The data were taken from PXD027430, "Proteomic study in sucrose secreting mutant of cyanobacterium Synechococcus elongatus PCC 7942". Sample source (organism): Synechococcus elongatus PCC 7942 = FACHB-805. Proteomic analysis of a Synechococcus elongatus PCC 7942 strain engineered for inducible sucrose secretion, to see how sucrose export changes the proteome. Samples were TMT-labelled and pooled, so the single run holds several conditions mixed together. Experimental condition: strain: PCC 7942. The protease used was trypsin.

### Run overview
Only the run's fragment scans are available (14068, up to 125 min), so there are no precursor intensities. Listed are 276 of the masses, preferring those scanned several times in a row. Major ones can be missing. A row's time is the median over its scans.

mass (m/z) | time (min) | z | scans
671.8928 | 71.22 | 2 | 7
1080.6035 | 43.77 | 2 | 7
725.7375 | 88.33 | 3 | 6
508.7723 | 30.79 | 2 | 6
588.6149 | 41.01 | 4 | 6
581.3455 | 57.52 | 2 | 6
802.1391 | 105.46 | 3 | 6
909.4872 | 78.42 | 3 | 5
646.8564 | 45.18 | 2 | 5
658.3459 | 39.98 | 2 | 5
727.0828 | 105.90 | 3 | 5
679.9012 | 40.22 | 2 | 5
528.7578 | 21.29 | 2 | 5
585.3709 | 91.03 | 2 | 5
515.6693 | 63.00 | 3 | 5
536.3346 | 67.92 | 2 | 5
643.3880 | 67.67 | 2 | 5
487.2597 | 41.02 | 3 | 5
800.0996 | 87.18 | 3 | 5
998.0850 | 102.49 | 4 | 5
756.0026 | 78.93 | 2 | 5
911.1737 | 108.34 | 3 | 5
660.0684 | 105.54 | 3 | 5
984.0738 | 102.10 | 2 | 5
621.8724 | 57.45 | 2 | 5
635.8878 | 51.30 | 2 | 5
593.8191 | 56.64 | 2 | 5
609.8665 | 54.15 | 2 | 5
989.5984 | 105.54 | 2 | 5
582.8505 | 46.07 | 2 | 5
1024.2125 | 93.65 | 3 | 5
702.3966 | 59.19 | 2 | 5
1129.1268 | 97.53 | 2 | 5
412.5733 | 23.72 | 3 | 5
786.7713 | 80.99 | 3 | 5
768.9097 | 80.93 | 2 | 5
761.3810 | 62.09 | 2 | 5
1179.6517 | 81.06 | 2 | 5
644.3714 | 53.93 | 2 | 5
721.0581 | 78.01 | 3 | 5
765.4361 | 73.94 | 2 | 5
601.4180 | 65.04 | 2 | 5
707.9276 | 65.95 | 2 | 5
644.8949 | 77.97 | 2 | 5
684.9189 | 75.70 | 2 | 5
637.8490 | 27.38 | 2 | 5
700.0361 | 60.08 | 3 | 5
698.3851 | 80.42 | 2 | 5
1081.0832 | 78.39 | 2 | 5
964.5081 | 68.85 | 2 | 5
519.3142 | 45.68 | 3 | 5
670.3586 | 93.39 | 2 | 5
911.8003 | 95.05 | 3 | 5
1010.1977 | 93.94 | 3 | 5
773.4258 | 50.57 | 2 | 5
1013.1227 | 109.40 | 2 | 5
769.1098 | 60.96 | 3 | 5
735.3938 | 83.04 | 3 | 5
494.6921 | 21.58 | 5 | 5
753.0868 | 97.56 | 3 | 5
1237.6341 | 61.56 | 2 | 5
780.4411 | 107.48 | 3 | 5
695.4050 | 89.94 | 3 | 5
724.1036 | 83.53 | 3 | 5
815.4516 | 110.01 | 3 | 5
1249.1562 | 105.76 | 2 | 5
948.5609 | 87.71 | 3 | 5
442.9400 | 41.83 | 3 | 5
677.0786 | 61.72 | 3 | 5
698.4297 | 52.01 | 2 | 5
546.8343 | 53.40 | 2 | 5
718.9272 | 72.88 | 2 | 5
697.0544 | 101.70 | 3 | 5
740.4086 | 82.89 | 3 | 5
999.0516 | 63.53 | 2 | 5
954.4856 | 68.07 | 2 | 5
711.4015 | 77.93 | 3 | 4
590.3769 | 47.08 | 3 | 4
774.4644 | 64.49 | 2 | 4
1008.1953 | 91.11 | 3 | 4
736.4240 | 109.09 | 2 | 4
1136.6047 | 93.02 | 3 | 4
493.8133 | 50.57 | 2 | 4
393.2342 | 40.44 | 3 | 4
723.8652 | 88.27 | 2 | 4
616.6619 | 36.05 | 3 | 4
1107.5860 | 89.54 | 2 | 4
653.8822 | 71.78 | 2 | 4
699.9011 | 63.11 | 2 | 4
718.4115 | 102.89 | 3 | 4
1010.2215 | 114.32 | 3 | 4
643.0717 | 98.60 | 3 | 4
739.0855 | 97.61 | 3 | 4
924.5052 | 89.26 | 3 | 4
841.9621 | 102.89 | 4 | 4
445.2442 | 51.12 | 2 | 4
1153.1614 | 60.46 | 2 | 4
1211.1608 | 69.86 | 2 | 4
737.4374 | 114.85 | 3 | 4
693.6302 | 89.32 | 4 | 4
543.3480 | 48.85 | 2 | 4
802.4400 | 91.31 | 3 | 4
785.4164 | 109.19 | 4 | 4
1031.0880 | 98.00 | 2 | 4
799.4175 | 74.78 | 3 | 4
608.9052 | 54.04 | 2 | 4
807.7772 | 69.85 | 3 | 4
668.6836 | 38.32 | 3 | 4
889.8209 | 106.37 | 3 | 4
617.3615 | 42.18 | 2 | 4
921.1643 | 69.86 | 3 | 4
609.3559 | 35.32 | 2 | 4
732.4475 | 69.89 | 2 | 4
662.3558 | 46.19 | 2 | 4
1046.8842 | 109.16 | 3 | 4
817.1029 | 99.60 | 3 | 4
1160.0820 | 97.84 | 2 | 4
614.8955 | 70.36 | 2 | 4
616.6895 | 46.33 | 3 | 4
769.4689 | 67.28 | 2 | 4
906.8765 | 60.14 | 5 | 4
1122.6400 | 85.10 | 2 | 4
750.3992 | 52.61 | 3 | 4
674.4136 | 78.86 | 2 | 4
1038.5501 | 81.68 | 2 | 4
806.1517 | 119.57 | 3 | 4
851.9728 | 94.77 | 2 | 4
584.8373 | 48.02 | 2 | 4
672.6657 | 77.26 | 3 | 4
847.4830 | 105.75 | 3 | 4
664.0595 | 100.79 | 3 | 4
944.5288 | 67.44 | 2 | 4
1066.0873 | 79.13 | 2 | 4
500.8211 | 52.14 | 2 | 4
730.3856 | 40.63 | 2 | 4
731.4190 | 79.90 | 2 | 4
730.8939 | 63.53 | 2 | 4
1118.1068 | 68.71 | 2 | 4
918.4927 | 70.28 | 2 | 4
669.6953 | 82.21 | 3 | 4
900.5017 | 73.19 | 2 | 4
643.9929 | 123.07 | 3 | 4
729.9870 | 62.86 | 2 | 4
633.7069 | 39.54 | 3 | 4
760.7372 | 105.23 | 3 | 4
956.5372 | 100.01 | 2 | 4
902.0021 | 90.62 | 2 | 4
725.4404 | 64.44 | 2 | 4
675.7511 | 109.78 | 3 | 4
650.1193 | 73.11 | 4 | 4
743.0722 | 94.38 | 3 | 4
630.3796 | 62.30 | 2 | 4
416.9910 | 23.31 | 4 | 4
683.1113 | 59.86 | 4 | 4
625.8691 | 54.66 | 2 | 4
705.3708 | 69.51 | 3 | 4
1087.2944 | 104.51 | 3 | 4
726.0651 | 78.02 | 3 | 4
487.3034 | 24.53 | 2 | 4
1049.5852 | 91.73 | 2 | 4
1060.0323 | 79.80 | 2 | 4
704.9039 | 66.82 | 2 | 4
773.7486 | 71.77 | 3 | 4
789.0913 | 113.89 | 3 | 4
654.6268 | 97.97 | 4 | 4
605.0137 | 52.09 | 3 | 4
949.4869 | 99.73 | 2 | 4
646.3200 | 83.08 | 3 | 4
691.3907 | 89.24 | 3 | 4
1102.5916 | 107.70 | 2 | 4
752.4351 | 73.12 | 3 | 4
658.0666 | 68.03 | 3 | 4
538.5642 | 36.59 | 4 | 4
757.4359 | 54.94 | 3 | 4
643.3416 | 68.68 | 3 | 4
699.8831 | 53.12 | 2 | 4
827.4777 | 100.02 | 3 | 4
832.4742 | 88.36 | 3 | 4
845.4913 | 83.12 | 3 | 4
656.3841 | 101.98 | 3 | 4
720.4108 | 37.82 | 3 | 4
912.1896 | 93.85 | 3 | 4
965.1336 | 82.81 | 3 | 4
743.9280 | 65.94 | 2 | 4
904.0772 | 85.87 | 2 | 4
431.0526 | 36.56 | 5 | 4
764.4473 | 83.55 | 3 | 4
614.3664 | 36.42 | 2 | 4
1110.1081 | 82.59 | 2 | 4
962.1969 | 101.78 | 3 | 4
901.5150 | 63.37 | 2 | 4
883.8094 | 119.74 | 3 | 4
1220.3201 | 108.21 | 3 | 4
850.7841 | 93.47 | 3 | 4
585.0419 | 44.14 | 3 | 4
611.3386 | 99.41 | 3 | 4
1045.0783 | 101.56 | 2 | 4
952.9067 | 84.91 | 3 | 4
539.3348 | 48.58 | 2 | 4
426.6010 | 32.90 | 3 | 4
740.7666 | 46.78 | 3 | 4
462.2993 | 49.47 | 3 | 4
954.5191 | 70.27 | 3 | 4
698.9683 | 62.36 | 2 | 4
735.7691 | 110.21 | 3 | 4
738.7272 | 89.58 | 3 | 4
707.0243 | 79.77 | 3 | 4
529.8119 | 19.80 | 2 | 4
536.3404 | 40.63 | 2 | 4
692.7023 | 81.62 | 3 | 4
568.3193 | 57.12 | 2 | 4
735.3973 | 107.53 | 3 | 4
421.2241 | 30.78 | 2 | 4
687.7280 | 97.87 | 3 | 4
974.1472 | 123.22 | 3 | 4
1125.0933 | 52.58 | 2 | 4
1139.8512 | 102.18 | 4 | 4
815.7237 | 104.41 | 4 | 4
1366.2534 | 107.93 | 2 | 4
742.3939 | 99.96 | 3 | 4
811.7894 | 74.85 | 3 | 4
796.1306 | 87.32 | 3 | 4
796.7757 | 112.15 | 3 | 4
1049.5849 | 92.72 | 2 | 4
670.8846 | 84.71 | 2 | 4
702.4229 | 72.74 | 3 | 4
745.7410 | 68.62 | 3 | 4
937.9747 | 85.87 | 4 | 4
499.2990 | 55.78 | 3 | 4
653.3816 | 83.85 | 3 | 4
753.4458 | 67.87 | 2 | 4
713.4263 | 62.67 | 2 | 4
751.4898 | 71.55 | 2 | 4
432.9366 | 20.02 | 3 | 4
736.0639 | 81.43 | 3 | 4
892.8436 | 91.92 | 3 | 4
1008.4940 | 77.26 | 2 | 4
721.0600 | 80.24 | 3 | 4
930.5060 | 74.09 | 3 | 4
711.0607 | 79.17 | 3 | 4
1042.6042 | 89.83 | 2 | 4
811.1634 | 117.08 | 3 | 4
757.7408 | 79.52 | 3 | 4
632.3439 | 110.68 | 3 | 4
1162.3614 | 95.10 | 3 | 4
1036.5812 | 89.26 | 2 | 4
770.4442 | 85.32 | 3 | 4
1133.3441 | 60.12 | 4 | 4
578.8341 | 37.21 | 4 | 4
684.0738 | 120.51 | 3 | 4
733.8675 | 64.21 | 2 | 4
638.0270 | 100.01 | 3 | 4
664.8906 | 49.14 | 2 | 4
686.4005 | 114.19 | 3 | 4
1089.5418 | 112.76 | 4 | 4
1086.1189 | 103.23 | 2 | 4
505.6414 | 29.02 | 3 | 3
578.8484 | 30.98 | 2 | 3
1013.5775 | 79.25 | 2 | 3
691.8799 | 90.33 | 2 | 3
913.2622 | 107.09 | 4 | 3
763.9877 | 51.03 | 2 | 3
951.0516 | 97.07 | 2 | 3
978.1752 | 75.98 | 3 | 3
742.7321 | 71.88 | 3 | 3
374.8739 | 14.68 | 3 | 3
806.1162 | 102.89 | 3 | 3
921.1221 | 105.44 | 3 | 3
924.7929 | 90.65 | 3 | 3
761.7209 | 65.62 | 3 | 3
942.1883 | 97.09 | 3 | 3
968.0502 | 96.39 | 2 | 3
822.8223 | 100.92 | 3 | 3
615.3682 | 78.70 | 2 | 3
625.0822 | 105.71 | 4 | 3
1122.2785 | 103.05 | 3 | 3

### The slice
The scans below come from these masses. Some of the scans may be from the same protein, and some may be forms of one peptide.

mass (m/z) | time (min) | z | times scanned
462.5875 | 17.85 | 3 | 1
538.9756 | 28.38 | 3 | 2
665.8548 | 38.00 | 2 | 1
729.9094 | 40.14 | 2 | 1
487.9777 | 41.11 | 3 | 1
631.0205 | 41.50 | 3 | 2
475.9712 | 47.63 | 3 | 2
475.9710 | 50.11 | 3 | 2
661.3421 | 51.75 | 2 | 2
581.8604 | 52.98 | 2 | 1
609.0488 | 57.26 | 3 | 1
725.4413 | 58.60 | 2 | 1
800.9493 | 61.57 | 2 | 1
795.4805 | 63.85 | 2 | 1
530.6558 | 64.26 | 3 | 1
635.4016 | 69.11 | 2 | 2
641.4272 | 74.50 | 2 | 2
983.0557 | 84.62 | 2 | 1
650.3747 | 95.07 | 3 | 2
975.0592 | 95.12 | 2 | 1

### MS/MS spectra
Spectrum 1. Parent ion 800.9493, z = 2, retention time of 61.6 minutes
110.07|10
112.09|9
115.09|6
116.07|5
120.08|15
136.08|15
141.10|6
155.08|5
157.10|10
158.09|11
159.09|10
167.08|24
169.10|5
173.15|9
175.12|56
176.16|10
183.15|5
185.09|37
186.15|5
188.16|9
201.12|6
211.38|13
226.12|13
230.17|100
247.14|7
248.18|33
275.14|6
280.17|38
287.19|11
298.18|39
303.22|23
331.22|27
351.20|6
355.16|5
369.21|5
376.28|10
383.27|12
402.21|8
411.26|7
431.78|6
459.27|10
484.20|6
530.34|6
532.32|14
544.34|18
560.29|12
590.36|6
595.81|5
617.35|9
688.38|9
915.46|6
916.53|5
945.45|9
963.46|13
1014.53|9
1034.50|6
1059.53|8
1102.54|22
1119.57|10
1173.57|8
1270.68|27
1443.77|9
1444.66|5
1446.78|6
Proposed peptide: (+229.16)-TPQEETVILWR
Confidence: very strong
Ions assigned: 112.09 imm. R-NH3, 158.09 y1-NH3, 159.09 imm. W, 175.12 y1, 230.17 tag ion, 303.22 a1, 331.22 b1, 915.46 b6, 916.53 y7, 1014.53 b7, 1270.68 y10

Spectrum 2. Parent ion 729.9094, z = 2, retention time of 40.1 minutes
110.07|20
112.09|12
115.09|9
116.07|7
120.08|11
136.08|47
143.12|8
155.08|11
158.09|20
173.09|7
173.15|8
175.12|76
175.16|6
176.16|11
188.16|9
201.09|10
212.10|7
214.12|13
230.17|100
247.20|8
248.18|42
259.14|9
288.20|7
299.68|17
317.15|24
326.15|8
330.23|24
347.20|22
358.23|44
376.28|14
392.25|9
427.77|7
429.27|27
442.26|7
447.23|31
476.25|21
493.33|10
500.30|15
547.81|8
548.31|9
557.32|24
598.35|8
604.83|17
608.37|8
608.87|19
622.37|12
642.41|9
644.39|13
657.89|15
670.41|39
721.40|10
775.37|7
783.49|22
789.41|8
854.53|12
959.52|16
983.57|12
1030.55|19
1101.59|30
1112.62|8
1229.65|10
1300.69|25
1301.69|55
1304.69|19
Proposed peptide: (+229.16)-QAAGIIAEEATR
Confidence: very strong
Ions assigned: 112.09 imm. R-NH3, 158.09 y1-NH3, 175.12 y1, 230.17 tag ion, 259.14 y2-NH3, 330.23 a1, 347.20 y3, 358.23 b1, 429.27 b2, 476.25 y4, 500.30 b3, 557.32 b4, 642.41 a5, 670.41 b5, 721.40 prec-NH3 2+, 783.49 b6, 789.41 y7, 854.53 b7, 959.52 y9, 983.57 b8, 1030.55 y10, 1101.59 y11, 1112.62 b9

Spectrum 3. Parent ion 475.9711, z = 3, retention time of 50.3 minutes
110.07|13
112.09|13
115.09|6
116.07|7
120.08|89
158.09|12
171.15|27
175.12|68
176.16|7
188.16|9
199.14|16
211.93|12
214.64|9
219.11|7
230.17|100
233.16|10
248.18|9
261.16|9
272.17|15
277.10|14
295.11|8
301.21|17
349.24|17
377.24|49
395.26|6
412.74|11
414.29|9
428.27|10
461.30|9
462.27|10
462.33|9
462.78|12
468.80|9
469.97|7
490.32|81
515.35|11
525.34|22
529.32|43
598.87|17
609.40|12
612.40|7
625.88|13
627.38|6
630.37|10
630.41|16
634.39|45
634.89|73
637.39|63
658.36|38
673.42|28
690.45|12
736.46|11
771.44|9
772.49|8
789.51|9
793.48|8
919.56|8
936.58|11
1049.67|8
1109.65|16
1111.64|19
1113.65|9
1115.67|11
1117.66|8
Proposed peptide: (+229.16)-FLFVGTK(+229.16)R
Confidence: very strong
Ions assigned: 112.09 imm. R-NH3, 120.08 imm. F, 158.09 y1-NH3, 175.12 y1, 230.17 tag ion, 233.16 int LF-CO, 261.16 int LF, 349.24 a1, 377.24 b1, 395.26 y5 2+, 462.33 a2, 468.80 y6 2+, 469.97 prec-H2O 3+, 490.32 b2, 515.35 y2-NH3, 525.34 y7 2+, 609.40 a3, 637.39 b3, 673.42 y4-NH3, 690.45 y4, 736.46 b4, 772.49 y5-NH3, 789.51 y5, 793.48 b5, 919.56 y6-NH3, 936.58 y6, 1049.67 y7

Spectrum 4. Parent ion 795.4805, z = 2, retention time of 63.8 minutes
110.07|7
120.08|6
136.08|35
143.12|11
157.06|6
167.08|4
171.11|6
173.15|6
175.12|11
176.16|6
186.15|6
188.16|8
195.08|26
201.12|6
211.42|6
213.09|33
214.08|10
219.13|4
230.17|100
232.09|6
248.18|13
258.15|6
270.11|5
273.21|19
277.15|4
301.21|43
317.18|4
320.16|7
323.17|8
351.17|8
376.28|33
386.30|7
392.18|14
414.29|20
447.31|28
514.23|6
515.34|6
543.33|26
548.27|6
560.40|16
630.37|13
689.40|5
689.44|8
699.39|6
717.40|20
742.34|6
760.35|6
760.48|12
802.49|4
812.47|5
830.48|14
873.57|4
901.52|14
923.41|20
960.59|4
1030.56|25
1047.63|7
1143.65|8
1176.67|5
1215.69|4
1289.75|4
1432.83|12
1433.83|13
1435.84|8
Proposed peptide: (+229.16)-ALESSLAEIAK(+229.16)
Confidence: very strong
Ions assigned: 201.12 int SL, 230.17 tag ion, 273.21 a1, 301.21 b1, 376.28 y1, 386.30 a2, 414.29 b2, 447.31 y2, 515.34 a3, 543.33 b3, 560.40 y3, 630.37 b4, 689.40 a5, 689.44 y4, 699.39 b5-H2O, 717.40 b5, 760.48 y5, 802.49 a6, 812.47 b6-H2O, 830.48 b6, 873.57 y6, 901.52 b7, 960.59 y7, 1030.56 b8, 1047.63 y8, 1143.65 b9, 1176.67 y9, 1289.75 y10

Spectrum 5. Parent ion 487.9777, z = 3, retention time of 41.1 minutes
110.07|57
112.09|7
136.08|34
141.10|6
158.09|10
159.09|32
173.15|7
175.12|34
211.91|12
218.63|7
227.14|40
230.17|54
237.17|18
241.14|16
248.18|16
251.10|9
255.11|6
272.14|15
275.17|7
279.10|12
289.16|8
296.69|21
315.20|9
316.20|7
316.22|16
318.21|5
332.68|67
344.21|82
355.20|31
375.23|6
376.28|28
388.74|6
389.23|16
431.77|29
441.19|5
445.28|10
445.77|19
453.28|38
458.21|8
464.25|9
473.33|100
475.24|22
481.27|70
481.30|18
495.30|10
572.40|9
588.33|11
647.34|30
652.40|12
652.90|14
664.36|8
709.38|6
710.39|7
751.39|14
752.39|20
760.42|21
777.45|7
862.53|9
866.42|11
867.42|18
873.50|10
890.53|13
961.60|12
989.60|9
Proposed peptide: (+229.16)-YRDIIVPK(+229.16)
Confidence: very strong
Ions assigned: 112.09 imm. R-NH3, 136.08 imm. Y, 230.17 tag ion, 237.17 y2 2+, 275.17 b2 2+, 332.68 b3 2+, 376.28 y1, 389.23 b4 2+, 445.77 b5 2+, 473.33 y2, 495.30 b6 2+, 572.40 y3, 647.34 b3-NH3, 664.36 b3, 760.42 b4-NH3, 777.45 b4, 862.53 a5, 873.50 b5-NH3, 890.53 b5, 961.60 a6, 989.60 b6
Another precursor seems to contribute: (+229.16)-QVDHYLHYR, 3+, precursor 487.26. Ions: 175.12 y1, 475.24 y3, 588.33 y4, 709.38 b4, 751.39 y5

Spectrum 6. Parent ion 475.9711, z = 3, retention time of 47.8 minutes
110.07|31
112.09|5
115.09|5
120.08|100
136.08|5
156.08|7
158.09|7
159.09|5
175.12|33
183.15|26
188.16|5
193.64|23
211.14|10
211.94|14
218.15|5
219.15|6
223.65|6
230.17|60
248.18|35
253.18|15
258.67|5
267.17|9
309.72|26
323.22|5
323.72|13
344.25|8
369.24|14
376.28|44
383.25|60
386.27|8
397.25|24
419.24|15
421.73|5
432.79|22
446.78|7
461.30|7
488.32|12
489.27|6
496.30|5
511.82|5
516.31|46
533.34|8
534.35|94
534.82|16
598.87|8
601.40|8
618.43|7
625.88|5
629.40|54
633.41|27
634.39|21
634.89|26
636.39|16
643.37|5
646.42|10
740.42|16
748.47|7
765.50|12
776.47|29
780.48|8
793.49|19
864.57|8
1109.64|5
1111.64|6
Proposed peptide: (+229.16)-RFLFVGTK(+229.16)
Confidence: very strong
Ions assigned: 112.09 imm. R-NH3, 120.08 imm. F, 193.64 b1 2+, 230.17 tag ion, 258.67 y3-H2O 2+, 267.17 b2 2+, 323.72 b3 2+, 376.28 y1, 386.27 b1, 397.25 b4 2+, 446.78 b5 2+, 516.31 b2-NH3, 533.34 b2, 534.35 y3, 618.43 a3, 629.40 b3-NH3, 633.41 y4, 646.42 b3, 765.50 a4, 776.47 b4-NH3, 780.48 y5, 793.49 b4

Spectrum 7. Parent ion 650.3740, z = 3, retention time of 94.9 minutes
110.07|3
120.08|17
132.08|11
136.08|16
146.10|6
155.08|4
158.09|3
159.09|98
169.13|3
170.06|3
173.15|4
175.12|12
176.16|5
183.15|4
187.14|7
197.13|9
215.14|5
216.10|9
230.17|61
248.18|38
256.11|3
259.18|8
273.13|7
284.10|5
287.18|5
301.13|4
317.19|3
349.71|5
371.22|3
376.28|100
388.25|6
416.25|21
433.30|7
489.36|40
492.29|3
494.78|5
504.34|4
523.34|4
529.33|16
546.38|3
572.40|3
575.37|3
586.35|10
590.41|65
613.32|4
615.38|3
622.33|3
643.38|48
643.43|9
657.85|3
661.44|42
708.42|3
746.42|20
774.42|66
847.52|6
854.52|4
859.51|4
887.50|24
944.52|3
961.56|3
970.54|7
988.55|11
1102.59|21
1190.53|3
Proposed peptide: (+229.16)-WLGGMLTNWATIK(+229.16)
Confidence: very strong
Ions assigned: 159.09 imm. W, 187.14 int LT-CO, 197.13 int LT-H2O, 215.14 int LT, 216.10 int TN, 230.17 tag ion, 273.13 int NW-CO, 301.13 int NW, 376.28 y1, 388.25 a1, 416.25 b1, 489.36 y2, 529.33 b2, 572.40 y3-H2O, 586.35 b3, 590.41 y3, 615.38 a4, 643.38 b4, 643.43 y4-H2O, 661.44 y4, 746.42 a5, 774.42 b5, 847.52 y5, 859.51 a6, 887.50 b6, 961.56 y6, 970.54 b7-H2O, 988.55 b7, 1102.59 b8

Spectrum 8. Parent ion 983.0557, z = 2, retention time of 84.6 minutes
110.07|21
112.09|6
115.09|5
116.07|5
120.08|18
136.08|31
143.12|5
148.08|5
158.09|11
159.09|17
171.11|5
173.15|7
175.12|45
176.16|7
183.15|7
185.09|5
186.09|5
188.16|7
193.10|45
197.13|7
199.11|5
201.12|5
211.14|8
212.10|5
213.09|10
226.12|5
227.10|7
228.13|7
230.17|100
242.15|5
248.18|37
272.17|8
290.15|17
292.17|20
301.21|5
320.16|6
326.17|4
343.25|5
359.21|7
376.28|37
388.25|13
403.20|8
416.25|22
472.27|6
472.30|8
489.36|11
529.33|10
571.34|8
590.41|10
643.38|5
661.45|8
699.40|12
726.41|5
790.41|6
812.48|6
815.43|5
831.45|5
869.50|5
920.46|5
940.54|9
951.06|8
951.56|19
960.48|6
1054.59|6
Against scan 7, the neutral mass is about 16.00 Da heavier. Recurring here: scan 7's b1, b2, b4, y1, y2, y3 and y4. Moved by the same mass: scan 7's b5 to 790.41.
Proposed peptide: (+229.16)-WLGGM(+15.99)LTNWATIK(+229.16)
Confidence: very strong
Ions assigned: 159.09 imm. W, 230.17 tag ion, 376.28 y1, 388.25 a1, 416.25 b1, 489.36 y2, 529.33 b2, 590.41 y3, 643.38 b4, 661.45 y4, 726.41 b5-CH4SO, 790.41 b5, 940.54 b7-CH4SO, 951.06 prec-CH4SO 2+, 1054.59 b8-CH4SO

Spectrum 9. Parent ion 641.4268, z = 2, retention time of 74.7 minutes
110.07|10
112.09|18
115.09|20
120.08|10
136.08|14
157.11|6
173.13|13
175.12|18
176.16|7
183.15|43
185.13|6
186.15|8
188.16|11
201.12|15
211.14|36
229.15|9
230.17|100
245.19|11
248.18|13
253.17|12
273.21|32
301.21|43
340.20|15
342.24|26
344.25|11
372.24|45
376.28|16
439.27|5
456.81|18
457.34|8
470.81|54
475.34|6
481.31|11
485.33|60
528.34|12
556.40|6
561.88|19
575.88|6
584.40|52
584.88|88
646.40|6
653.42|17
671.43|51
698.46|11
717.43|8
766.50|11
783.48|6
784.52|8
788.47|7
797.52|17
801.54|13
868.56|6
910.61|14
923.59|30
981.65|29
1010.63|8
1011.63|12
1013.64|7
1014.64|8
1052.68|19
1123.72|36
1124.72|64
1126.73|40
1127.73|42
Proposed peptide: (+229.16)-AALVSLRPLL
Confidence: very strong
Ions assigned: 112.09 imm. R-NH3, 230.17 tag ion, 245.19 y2, 273.21 a1, 301.21 b1, 342.24 y3, 344.25 a2, 372.24 b2, 457.34 a3, 470.81 b7 2+, 481.31 y4-NH3, 485.33 b3, 556.40 a4, 575.88 b9 2+, 584.40 b4, 653.42 b5-H2O, 671.43 b5, 698.46 y6, 766.50 b6-H2O, 784.52 b6, 797.52 y7, 910.61 y8, 923.59 b7-NH3, 981.65 y9

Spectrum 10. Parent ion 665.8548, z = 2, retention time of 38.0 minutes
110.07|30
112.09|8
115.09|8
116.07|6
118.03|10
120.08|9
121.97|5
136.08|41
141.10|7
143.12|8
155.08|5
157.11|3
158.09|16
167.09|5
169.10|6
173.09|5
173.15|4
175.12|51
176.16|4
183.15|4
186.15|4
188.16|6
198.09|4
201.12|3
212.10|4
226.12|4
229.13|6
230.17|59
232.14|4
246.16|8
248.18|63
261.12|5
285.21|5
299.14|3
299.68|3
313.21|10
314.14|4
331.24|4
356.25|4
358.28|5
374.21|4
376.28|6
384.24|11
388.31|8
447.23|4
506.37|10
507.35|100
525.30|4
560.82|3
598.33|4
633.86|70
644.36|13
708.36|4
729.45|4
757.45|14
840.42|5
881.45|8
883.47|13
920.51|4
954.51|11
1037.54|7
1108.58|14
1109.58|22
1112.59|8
Proposed peptide: (+229.16)-M(+15.99)APYIYTAR
Confidence: very strong
Ions assigned: 112.09 imm. R-NH3, 136.08 imm. Y, 157.11 y1-H2O, 158.09 y1-NH3, 175.12 y1, 229.13 y2-NH3, 230.17 tag ion, 246.16 y2, 384.24 b2-CH4SO, 633.86 prec-CH4SO 2+, 644.36 b4-CH4SO, 708.36 b4, 757.45 b5-CH4SO, 883.47 y7, 920.51 b6-CH4SO, 954.51 y8

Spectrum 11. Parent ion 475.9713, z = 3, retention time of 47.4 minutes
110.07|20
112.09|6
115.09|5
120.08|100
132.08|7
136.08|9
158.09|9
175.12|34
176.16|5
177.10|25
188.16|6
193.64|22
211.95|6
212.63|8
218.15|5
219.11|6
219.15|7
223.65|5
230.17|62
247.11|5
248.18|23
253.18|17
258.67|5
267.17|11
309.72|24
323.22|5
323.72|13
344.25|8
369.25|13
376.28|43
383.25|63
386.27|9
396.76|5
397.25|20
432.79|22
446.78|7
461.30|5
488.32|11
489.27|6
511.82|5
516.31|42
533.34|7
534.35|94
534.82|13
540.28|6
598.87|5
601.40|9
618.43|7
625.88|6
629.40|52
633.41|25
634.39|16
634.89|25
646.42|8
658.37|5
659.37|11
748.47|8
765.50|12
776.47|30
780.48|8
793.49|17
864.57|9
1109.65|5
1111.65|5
Same precursor as scan 6 and at about the same time. The peaks in common include scan 6's b3 2+, b4, b4 2+, b5 2+, y1, y3, y4 and y5.
Proposed peptide: (+229.16)-RFLFVGTK(+229.16)
Confidence: very strong
Ions assigned: 112.09 imm. R-NH3, 120.08 imm. F, 193.64 b1 2+, 230.17 tag ion, 258.67 y3-H2O 2+, 267.17 b2 2+, 323.72 b3 2+, 376.28 y1, 386.27 b1, 397.25 b4 2+, 446.78 b5 2+, 516.31 b2-NH3, 533.34 b2, 534.35 y3, 618.43 a3, 629.40 b3-NH3, 633.41 y4, 646.42 b3, 765.50 a4, 776.47 b4-NH3, 780.48 y5, 793.49 b4

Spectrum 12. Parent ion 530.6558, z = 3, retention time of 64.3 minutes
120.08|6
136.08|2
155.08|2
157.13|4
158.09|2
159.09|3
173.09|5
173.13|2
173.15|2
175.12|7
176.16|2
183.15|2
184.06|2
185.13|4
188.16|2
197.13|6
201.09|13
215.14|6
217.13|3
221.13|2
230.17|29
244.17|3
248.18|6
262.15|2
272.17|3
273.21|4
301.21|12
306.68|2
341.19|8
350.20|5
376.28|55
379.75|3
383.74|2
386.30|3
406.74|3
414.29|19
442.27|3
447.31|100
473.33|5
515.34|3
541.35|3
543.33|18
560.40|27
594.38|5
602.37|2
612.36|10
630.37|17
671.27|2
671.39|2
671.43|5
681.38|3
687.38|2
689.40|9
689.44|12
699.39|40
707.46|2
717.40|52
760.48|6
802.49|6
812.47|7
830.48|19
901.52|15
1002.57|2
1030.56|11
The same neutral mass as scan 4, in a different charge state and at about the same time. Recurring here: that scan's b6, b7, b8, y1, y2, y3, y4 and y5.
Proposed peptide: (+229.16)-ALESSLAEIAK(+229.16)
Confidence: very strong
Ions assigned: 157.13 int LA-CO, 173.09 int AE-CO, 185.13 int LA, 201.09 int AE, 230.17 tag ion, 273.21 a1, 301.21 b1, 376.28 y1, 386.30 a2, 414.29 b2, 447.31 y2, 515.34 a3, 543.33 b3, 560.40 y3, 602.37 a4, 612.36 b4-H2O, 630.37 b4, 671.43 y4-H2O, 689.40 a5, 689.44 y4, 699.39 b5-H2O, 717.40 b5, 760.48 y5, 802.49 a6, 812.47 b6-H2O, 830.48 b6, 901.52 b7, 1002.57 a8, 1030.56 b8

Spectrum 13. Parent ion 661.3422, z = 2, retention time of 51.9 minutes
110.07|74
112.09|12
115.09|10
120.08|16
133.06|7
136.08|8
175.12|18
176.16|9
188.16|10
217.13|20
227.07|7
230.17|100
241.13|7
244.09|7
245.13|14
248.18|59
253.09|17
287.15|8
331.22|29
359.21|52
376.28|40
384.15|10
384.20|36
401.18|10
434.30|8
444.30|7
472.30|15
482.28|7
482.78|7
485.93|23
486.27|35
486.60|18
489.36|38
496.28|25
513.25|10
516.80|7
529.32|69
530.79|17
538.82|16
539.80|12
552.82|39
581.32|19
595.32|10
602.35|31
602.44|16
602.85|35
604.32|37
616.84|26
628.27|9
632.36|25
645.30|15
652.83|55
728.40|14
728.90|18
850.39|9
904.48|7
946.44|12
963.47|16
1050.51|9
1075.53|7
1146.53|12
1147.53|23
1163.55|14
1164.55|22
Proposed peptide: (+229.16)-ELGMPFREN
Confidence: very strong
Ions assigned: 112.09 imm. R-NH3, 120.08 imm. F, 133.06 y1, 230.17 tag ion, 244.09 y2-H2O, 331.22 a1, 359.21 b1, 401.18 y3-NH3, 444.30 a2, 472.30 b2, 529.32 b3, 530.79 b7 2+, 595.32 b8 2+, 645.30 y5-NH3, 652.83 prec-NH3 2+, 850.39 y7, 904.48 b6, 946.44 y8-NH3, 963.47 y8

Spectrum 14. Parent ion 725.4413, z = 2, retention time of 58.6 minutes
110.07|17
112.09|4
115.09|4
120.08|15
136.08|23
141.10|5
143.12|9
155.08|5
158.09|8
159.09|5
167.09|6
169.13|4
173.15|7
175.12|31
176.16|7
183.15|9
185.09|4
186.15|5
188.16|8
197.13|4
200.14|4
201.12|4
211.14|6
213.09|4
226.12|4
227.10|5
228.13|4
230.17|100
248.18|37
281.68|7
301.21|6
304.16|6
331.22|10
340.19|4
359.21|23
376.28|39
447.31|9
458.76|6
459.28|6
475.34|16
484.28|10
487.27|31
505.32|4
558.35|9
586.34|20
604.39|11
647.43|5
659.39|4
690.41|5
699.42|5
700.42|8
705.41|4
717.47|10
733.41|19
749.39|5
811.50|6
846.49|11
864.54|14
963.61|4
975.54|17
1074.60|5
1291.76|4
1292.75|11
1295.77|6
Proposed peptide: (+229.16)-EQVFLEVK(+229.16)
Confidence: very strong
Ions assigned: 120.08 imm. F, 230.17 tag ion, 331.22 a1, 359.21 b1, 376.28 y1, 459.28 a2, 475.34 y2, 487.27 b2, 558.35 a3, 586.34 b3, 604.39 y3, 705.41 a4, 717.47 y4, 733.41 b4, 846.49 b5, 864.54 y5, 963.61 y6, 975.54 b6, 1074.60 b7

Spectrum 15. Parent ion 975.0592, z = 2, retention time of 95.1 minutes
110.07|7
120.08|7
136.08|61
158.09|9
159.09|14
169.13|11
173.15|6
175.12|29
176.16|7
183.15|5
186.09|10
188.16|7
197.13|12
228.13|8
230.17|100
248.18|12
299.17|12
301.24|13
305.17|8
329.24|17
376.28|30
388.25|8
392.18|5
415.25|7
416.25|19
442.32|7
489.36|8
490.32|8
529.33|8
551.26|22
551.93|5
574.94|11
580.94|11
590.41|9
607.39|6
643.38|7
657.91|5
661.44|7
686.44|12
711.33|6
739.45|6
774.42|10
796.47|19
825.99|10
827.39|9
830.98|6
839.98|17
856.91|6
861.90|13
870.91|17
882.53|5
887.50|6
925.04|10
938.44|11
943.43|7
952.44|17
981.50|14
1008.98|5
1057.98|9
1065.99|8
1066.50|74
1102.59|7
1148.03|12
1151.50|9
Same neutral mass as scan 7, at another charge and at about the same time. Recurring here: scan 7's b4, b5, b6, b8, y1, y2, y3 and y4.
Proposed peptide: (+229.16)-WLGGMLTNWATIK(+229.16)
Confidence: very strong
Ions assigned: 159.09 imm. W, 230.17 tag ion, 376.28 y1, 388.25 a1, 416.25 b1, 489.36 y2, 529.33 b2, 590.41 y3, 643.38 b4, 661.44 y4, 774.42 b5, 887.50 b6, 1102.59 b8

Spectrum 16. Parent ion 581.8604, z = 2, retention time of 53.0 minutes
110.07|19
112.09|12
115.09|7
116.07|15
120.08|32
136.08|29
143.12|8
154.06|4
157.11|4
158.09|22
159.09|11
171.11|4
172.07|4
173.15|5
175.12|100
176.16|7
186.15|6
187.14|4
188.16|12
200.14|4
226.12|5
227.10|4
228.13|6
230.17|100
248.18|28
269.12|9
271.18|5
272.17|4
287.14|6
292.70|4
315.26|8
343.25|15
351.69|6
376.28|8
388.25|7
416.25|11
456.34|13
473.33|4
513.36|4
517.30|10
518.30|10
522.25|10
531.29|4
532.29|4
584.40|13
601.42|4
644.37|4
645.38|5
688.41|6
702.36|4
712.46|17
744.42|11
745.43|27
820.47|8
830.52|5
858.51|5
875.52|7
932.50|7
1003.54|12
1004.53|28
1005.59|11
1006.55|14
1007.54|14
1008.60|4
Proposed peptide: (+229.16)-LLQQYIR
Confidence: very strong
Ions assigned: 112.09 imm. R-NH3, 136.08 imm. Y, 157.11 y1-H2O, 158.09 y1-NH3, 175.12 y1, 230.17 tag ion, 271.18 y2-NH3, 315.26 a1, 343.25 b1, 456.34 b2, 584.40 b3, 712.46 b4, 820.47 y6, 875.52 b5

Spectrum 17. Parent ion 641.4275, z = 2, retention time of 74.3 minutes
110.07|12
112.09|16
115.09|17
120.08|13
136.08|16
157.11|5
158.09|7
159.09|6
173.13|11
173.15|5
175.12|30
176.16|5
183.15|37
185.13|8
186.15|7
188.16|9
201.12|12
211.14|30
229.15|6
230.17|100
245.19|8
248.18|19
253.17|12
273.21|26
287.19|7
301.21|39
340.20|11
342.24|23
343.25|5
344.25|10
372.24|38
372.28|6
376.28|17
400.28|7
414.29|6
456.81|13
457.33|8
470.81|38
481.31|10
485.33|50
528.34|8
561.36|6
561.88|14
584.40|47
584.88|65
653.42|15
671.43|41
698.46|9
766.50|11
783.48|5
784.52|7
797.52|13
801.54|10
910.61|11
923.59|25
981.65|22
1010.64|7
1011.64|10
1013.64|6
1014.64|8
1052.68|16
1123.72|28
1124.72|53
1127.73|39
The same precursor as scan 9 and at about the same time. Shared peaks include that scan's b6, b7 2+, y2, y3, y6, y7, y8 and y9.
Proposed peptide: (+229.16)-AALVSLRPLL
Confidence: very strong
Ions assigned: 112.09 imm. R-NH3, 230.17 tag ion, 245.19 y2, 273.21 a1, 301.21 b1, 342.24 y3, 344.25 a2, 372.24 b2, 457.33 a3, 470.81 b7 2+, 481.31 y4-NH3, 485.33 b3, 584.40 b4, 653.42 b5-H2O, 671.43 b5, 698.46 y6, 766.50 b6-H2O, 784.52 b6, 797.52 y7, 910.61 y8, 923.59 b7-NH3, 981.65 y9

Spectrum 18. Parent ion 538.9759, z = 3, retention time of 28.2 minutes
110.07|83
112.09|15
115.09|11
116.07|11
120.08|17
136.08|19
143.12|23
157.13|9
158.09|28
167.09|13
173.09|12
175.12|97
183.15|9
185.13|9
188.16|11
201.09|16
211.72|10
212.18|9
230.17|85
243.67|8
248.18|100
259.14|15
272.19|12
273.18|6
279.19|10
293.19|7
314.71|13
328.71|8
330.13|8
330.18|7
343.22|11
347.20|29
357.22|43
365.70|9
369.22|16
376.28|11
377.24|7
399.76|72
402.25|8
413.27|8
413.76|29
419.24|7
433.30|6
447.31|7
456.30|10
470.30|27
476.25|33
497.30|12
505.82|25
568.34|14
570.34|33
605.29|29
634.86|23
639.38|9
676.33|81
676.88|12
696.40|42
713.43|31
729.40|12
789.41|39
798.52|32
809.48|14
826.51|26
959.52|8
Against scan 2, the neutral mass is about 156.10 Da heavier. The peaks in common include scan 2's y1, y3, y4, y7 and y9. Moved by the same mass: scan 2's b4 to 713.43 (b5 here), b5 to 826.51 (b6 here).
Proposed peptide: (+229.16)-RQAAGIIAEEATR
Confidence: very strong
Ions assigned: 112.09 imm. R-NH3, 157.13 int IA-CO, 158.09 y1-NH3, 173.09 int AT, 175.12 y1, 185.13 int IA, 201.09 int AE, 230.17 tag ion, 259.14 y2-NH3, 293.19 b3 2+, 328.71 b4 2+, 330.13 int AEE, 330.18 y3-NH3, 347.20 y3, 357.22 b5 2+, 413.76 b6 2+, 470.30 b7 2+, 476.25 y4, 497.30 b2-NH3, 505.82 b8 2+, 568.34 b3-NH3, 570.34 b9 2+, 605.29 y5, 634.86 b10 2+, 639.38 b4-NH3, 676.33 y6, 696.40 b5-NH3, 713.43 b5, 789.41 y7, 798.52 a6, 809.48 b6-NH3, 826.51 b6, 959.52 y9

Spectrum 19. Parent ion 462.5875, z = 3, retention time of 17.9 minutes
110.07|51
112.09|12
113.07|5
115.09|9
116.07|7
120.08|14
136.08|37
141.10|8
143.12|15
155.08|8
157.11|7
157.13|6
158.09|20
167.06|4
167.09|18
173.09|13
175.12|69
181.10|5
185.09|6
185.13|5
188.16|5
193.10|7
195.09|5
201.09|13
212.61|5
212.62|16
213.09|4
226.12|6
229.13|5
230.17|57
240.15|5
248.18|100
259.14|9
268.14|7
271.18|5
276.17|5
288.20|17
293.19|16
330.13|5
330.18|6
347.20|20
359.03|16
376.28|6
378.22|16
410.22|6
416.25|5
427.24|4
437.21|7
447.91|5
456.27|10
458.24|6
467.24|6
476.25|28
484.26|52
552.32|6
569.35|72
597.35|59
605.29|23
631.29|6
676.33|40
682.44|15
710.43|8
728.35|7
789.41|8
Compared with scan 18, this peptide measures about 229.17 Da lighter. Shared peaks include scan 18's y1, y3, y4, y5, y6 and y7. Shifted by that mass: that scan's b5 to 484.26, b6 to 597.35.
Proposed peptide: RQAAGIIAEEATR
Confidence: very strong
Ions assigned: 112.09 imm. R-NH3, 157.11 y1-H2O, 158.09 y1-NH3, 175.12 y1, 259.14 y2-NH3, 268.14 b2-NH3, 276.17 y2, 330.13 int AEE, 330.18 y3-NH3, 347.20 y3, 427.24 b4, 456.27 a5, 458.24 y4-H2O, 467.24 b5-NH3, 476.25 y4, 484.26 b5, 569.35 a6, 597.35 b6, 605.29 y5, 676.33 y6, 682.44 a7, 710.43 b7, 789.41 y7

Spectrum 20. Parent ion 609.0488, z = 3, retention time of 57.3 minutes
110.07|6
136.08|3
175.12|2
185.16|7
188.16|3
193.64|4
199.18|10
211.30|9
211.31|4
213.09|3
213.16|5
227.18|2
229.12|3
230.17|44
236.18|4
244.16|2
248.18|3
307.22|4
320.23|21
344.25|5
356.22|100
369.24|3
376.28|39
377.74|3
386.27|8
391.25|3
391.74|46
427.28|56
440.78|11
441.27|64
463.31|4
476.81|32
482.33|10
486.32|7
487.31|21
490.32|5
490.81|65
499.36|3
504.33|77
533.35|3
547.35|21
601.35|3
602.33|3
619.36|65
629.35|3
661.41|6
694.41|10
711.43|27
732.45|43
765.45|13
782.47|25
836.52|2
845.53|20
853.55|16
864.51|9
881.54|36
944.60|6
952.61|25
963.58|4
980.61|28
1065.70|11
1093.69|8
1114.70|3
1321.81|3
Proposed peptide: (+229.16)-RLPDAVVIIDQK(+229.16)
Confidence: very strong
Ions assigned: 185.16 int VI-CO, 193.64 b1 2+, 199.18 int II-CO, 213.09 int PD, 213.16 int VI, 227.18 int II, 229.12 int ID, 230.17 tag ion, 244.16 y2-NH3 2+, 356.22 b4 2+, 376.28 y1, 386.27 b1, 391.74 b5 2+, 441.27 b6 2+, 482.33 b2-NH3, 486.32 y2-H2O, 487.31 y2-NH3, 490.81 b7 2+, 499.36 b2, 504.33 y2, 547.35 b8 2+, 601.35 y3-H2O, 602.33 y3-NH3, 619.36 y3, 661.41 b10 2+, 694.41 b4-NH3, 711.43 b4, 732.45 y4, 765.45 b5-NH3, 782.47 b5, 845.53 y5, 853.55 a6, 864.51 b6-NH3, 881.54 b6, 944.60 y6, 952.61 a7, 963.58 b7-NH3, 980.61 b7, 1065.70 a8, 1093.69 b8, 1114.70 y8, 1321.81 b10

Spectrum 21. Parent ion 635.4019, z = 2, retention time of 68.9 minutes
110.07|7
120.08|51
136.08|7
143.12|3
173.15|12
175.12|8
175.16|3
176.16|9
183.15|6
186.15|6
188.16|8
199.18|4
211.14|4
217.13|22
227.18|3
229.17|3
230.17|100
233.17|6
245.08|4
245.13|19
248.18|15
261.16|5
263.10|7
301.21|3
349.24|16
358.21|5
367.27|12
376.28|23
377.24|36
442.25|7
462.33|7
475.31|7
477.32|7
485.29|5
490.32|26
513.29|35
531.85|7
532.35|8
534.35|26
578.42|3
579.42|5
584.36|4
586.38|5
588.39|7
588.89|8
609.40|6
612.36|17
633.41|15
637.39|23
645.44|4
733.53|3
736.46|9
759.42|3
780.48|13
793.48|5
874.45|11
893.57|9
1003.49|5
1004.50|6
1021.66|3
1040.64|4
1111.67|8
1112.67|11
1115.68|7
Against scan 3, the neutral mass is about 156.10 Da lighter. Recurring here: scan 3's b1, b2, b3, b4 and b5. Moved by the same mass: scan 3's y4 to 534.35 (y3 here), y5 to 633.41 (y4 here), y6 to 780.48 (y5 here), y7 to 893.57 (y6 here).
Proposed peptide: (+229.16)-FLFVGTK(+229.16)
Confidence: very strong
Ions assigned: 120.08 imm. F, 230.17 tag ion, 349.24 a1, 376.28 y1, 377.24 b1, 462.33 a2, 477.32 y2, 490.32 b2, 534.35 y3, 609.40 a3, 633.41 y4, 637.39 b3, 736.46 b4, 780.48 y5, 793.48 b5, 893.57 y6

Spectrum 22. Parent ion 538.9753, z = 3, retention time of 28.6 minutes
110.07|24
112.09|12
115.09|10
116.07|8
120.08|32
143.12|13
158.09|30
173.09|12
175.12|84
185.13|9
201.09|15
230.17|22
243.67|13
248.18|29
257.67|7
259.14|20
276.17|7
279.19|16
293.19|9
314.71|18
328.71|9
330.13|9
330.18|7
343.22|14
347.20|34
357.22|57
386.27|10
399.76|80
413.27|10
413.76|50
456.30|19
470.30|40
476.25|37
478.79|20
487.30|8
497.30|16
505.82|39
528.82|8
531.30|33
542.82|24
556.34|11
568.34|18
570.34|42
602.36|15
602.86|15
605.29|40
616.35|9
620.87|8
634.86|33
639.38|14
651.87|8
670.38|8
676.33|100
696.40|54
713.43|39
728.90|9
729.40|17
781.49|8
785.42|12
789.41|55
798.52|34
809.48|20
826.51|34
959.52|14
Same precursor as scan 18 and at about the same time. Recurring here: scan 18's b10 2+, y1, y3, y4, y5, y6, y7 and y9.
Proposed peptide: (+229.16)-RQAAGIIAEEATR
Confidence: very strong
Ions assigned: 112.09 imm. R-NH3, 158.09 y1-NH3, 173.09 int AT, 175.12 y1, 185.13 int IA, 201.09 int AE, 230.17 tag ion, 257.67 b2 2+, 259.14 y2-NH3, 276.17 y2, 293.19 b3 2+, 328.71 b4 2+, 330.13 int AEE, 330.18 y3-NH3, 347.20 y3, 357.22 b5 2+, 386.27 b1, 413.76 b6 2+, 470.30 b7 2+, 476.25 y4, 497.30 b2-NH3, 505.82 b8 2+, 568.34 b3-NH3, 570.34 b9 2+, 605.29 y5, 634.86 b10 2+, 639.38 b4-NH3, 670.38 b11 2+, 676.33 y6, 696.40 b5-NH3, 713.43 b5, 789.41 y7, 798.52 a6, 809.48 b6-NH3, 826.51 b6, 959.52 y9

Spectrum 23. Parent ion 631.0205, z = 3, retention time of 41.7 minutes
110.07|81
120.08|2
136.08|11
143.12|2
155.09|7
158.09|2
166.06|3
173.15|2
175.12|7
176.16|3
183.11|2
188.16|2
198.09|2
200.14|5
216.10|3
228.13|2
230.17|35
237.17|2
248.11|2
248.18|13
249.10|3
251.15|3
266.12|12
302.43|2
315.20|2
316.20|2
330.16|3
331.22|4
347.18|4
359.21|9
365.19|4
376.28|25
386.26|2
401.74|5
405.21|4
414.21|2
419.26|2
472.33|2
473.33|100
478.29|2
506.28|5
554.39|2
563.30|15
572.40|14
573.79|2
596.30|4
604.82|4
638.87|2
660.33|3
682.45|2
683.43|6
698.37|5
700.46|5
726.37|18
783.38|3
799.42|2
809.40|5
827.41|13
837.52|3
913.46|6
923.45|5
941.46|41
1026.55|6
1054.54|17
Proposed peptide: (+229.16)-EFGYTNIHQVPK(+229.16)
Confidence: very strong
Ions assigned: 110.07 imm. H, 120.08 imm. F, 136.08 imm. Y, 198.09 int TN-H2O, 200.14 int NI-CO, 216.10 int TN, 228.13 int NI, 230.17 tag ion, 237.17 y2 2+, 251.15 int IH, 266.12 int HQ, 331.22 a1, 359.21 b1, 365.19 int NIH, 376.28 y1, 419.26 y5 2+, 473.33 y2, 478.29 a2, 506.28 b2, 554.39 y3-H2O, 563.30 b3, 572.40 y3, 596.30 b8 2+, 660.33 b9 2+, 682.45 y4-H2O, 683.43 y4-NH3, 698.37 a4, 700.46 y4, 726.37 b4, 799.42 a5, 809.40 b5-H2O, 827.41 b5, 837.52 y5, 913.46 a6, 923.45 b6-H2O, 941.46 b6, 1026.55 a7, 1054.54 b7

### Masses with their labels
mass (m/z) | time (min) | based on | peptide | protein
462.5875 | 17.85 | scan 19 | RQAAGIIAEEATR | rpsB
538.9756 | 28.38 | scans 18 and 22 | (+229.16)-RQAAGIIAEEATR | rpsB
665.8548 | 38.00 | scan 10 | (+229.16)-M(+15.99)APYIYTAR | rpsB
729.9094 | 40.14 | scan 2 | (+229.16)-QAAGIIAEEATR | rpsB
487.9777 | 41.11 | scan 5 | (+229.16)-YRDIIVPK(+229.16) | rplE
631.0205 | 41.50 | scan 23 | (+229.16)-EFGYTNIHQVPK(+229.16) | rplE
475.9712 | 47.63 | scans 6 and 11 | (+229.16)-RFLFVGTK(+229.16) | rpsB
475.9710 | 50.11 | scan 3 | (+229.16)-FLFVGTK(+229.16)R | rpsB
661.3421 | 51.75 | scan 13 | (+229.16)-ELGMPFREN | rplE
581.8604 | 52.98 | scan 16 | (+229.16)-LLQQYIR | Hfq-related domain-containing protein (Q31LW3)
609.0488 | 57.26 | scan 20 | (+229.16)-RLPDAVVIIDQK(+229.16) | rpsB
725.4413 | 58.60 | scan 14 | (+229.16)-EQVFLEVK(+229.16) | Hfq-related domain-containing protein (Q31LW3)
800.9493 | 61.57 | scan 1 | (+229.16)-TPQEETVILWR | Hfq-related domain-containing protein (Q31LW3)
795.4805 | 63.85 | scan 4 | (+229.16)-ALESSLAEIAK(+229.16) | rplE
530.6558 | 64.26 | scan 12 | (+229.16)-ALESSLAEIAK(+229.16) | rplE
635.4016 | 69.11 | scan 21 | (+229.16)-FLFVGTK(+229.16) | rpsB
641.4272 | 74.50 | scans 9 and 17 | (+229.16)-AALVSLRPLL | Hfq-related domain-containing protein (Q31LW3)
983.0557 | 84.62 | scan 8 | (+229.16)-WLGGM(+15.99)LTNWATIK(+229.16) | rpsB
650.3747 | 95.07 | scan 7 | (+229.16)-WLGGMLTNWATIK(+229.16) | rpsB
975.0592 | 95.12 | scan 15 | (+229.16)-WLGGMLTNWATIK(+229.16) | rpsB

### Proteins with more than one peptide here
- Scans 1, 9, 14, 16 and 17: 4 peptides of Hfq-related domain-containing protein (Synpcc7942_1926, Q31LW3). These scans cover residues 40-54 and 77-97 of its 97 residues.
- Scans 2, 3, 6, 7, 8, 10, 11, 15, 18, 19, 20, 21 and 22: 8 peptides of Small ribosomal subunit protein uS2 (rpsB, Q31K59). These scans cover residues 27-35, 66-86, 96-108 and 156-167 of its 251 residues.
- Scans 4, 5, 12, 13 and 23: 4 peptides of Large ribosomal subunit protein uL5 (rplE, Q31L19). These scans cover residues 7-14, 18-29, 48-58 and 171-179 of its 179 residues.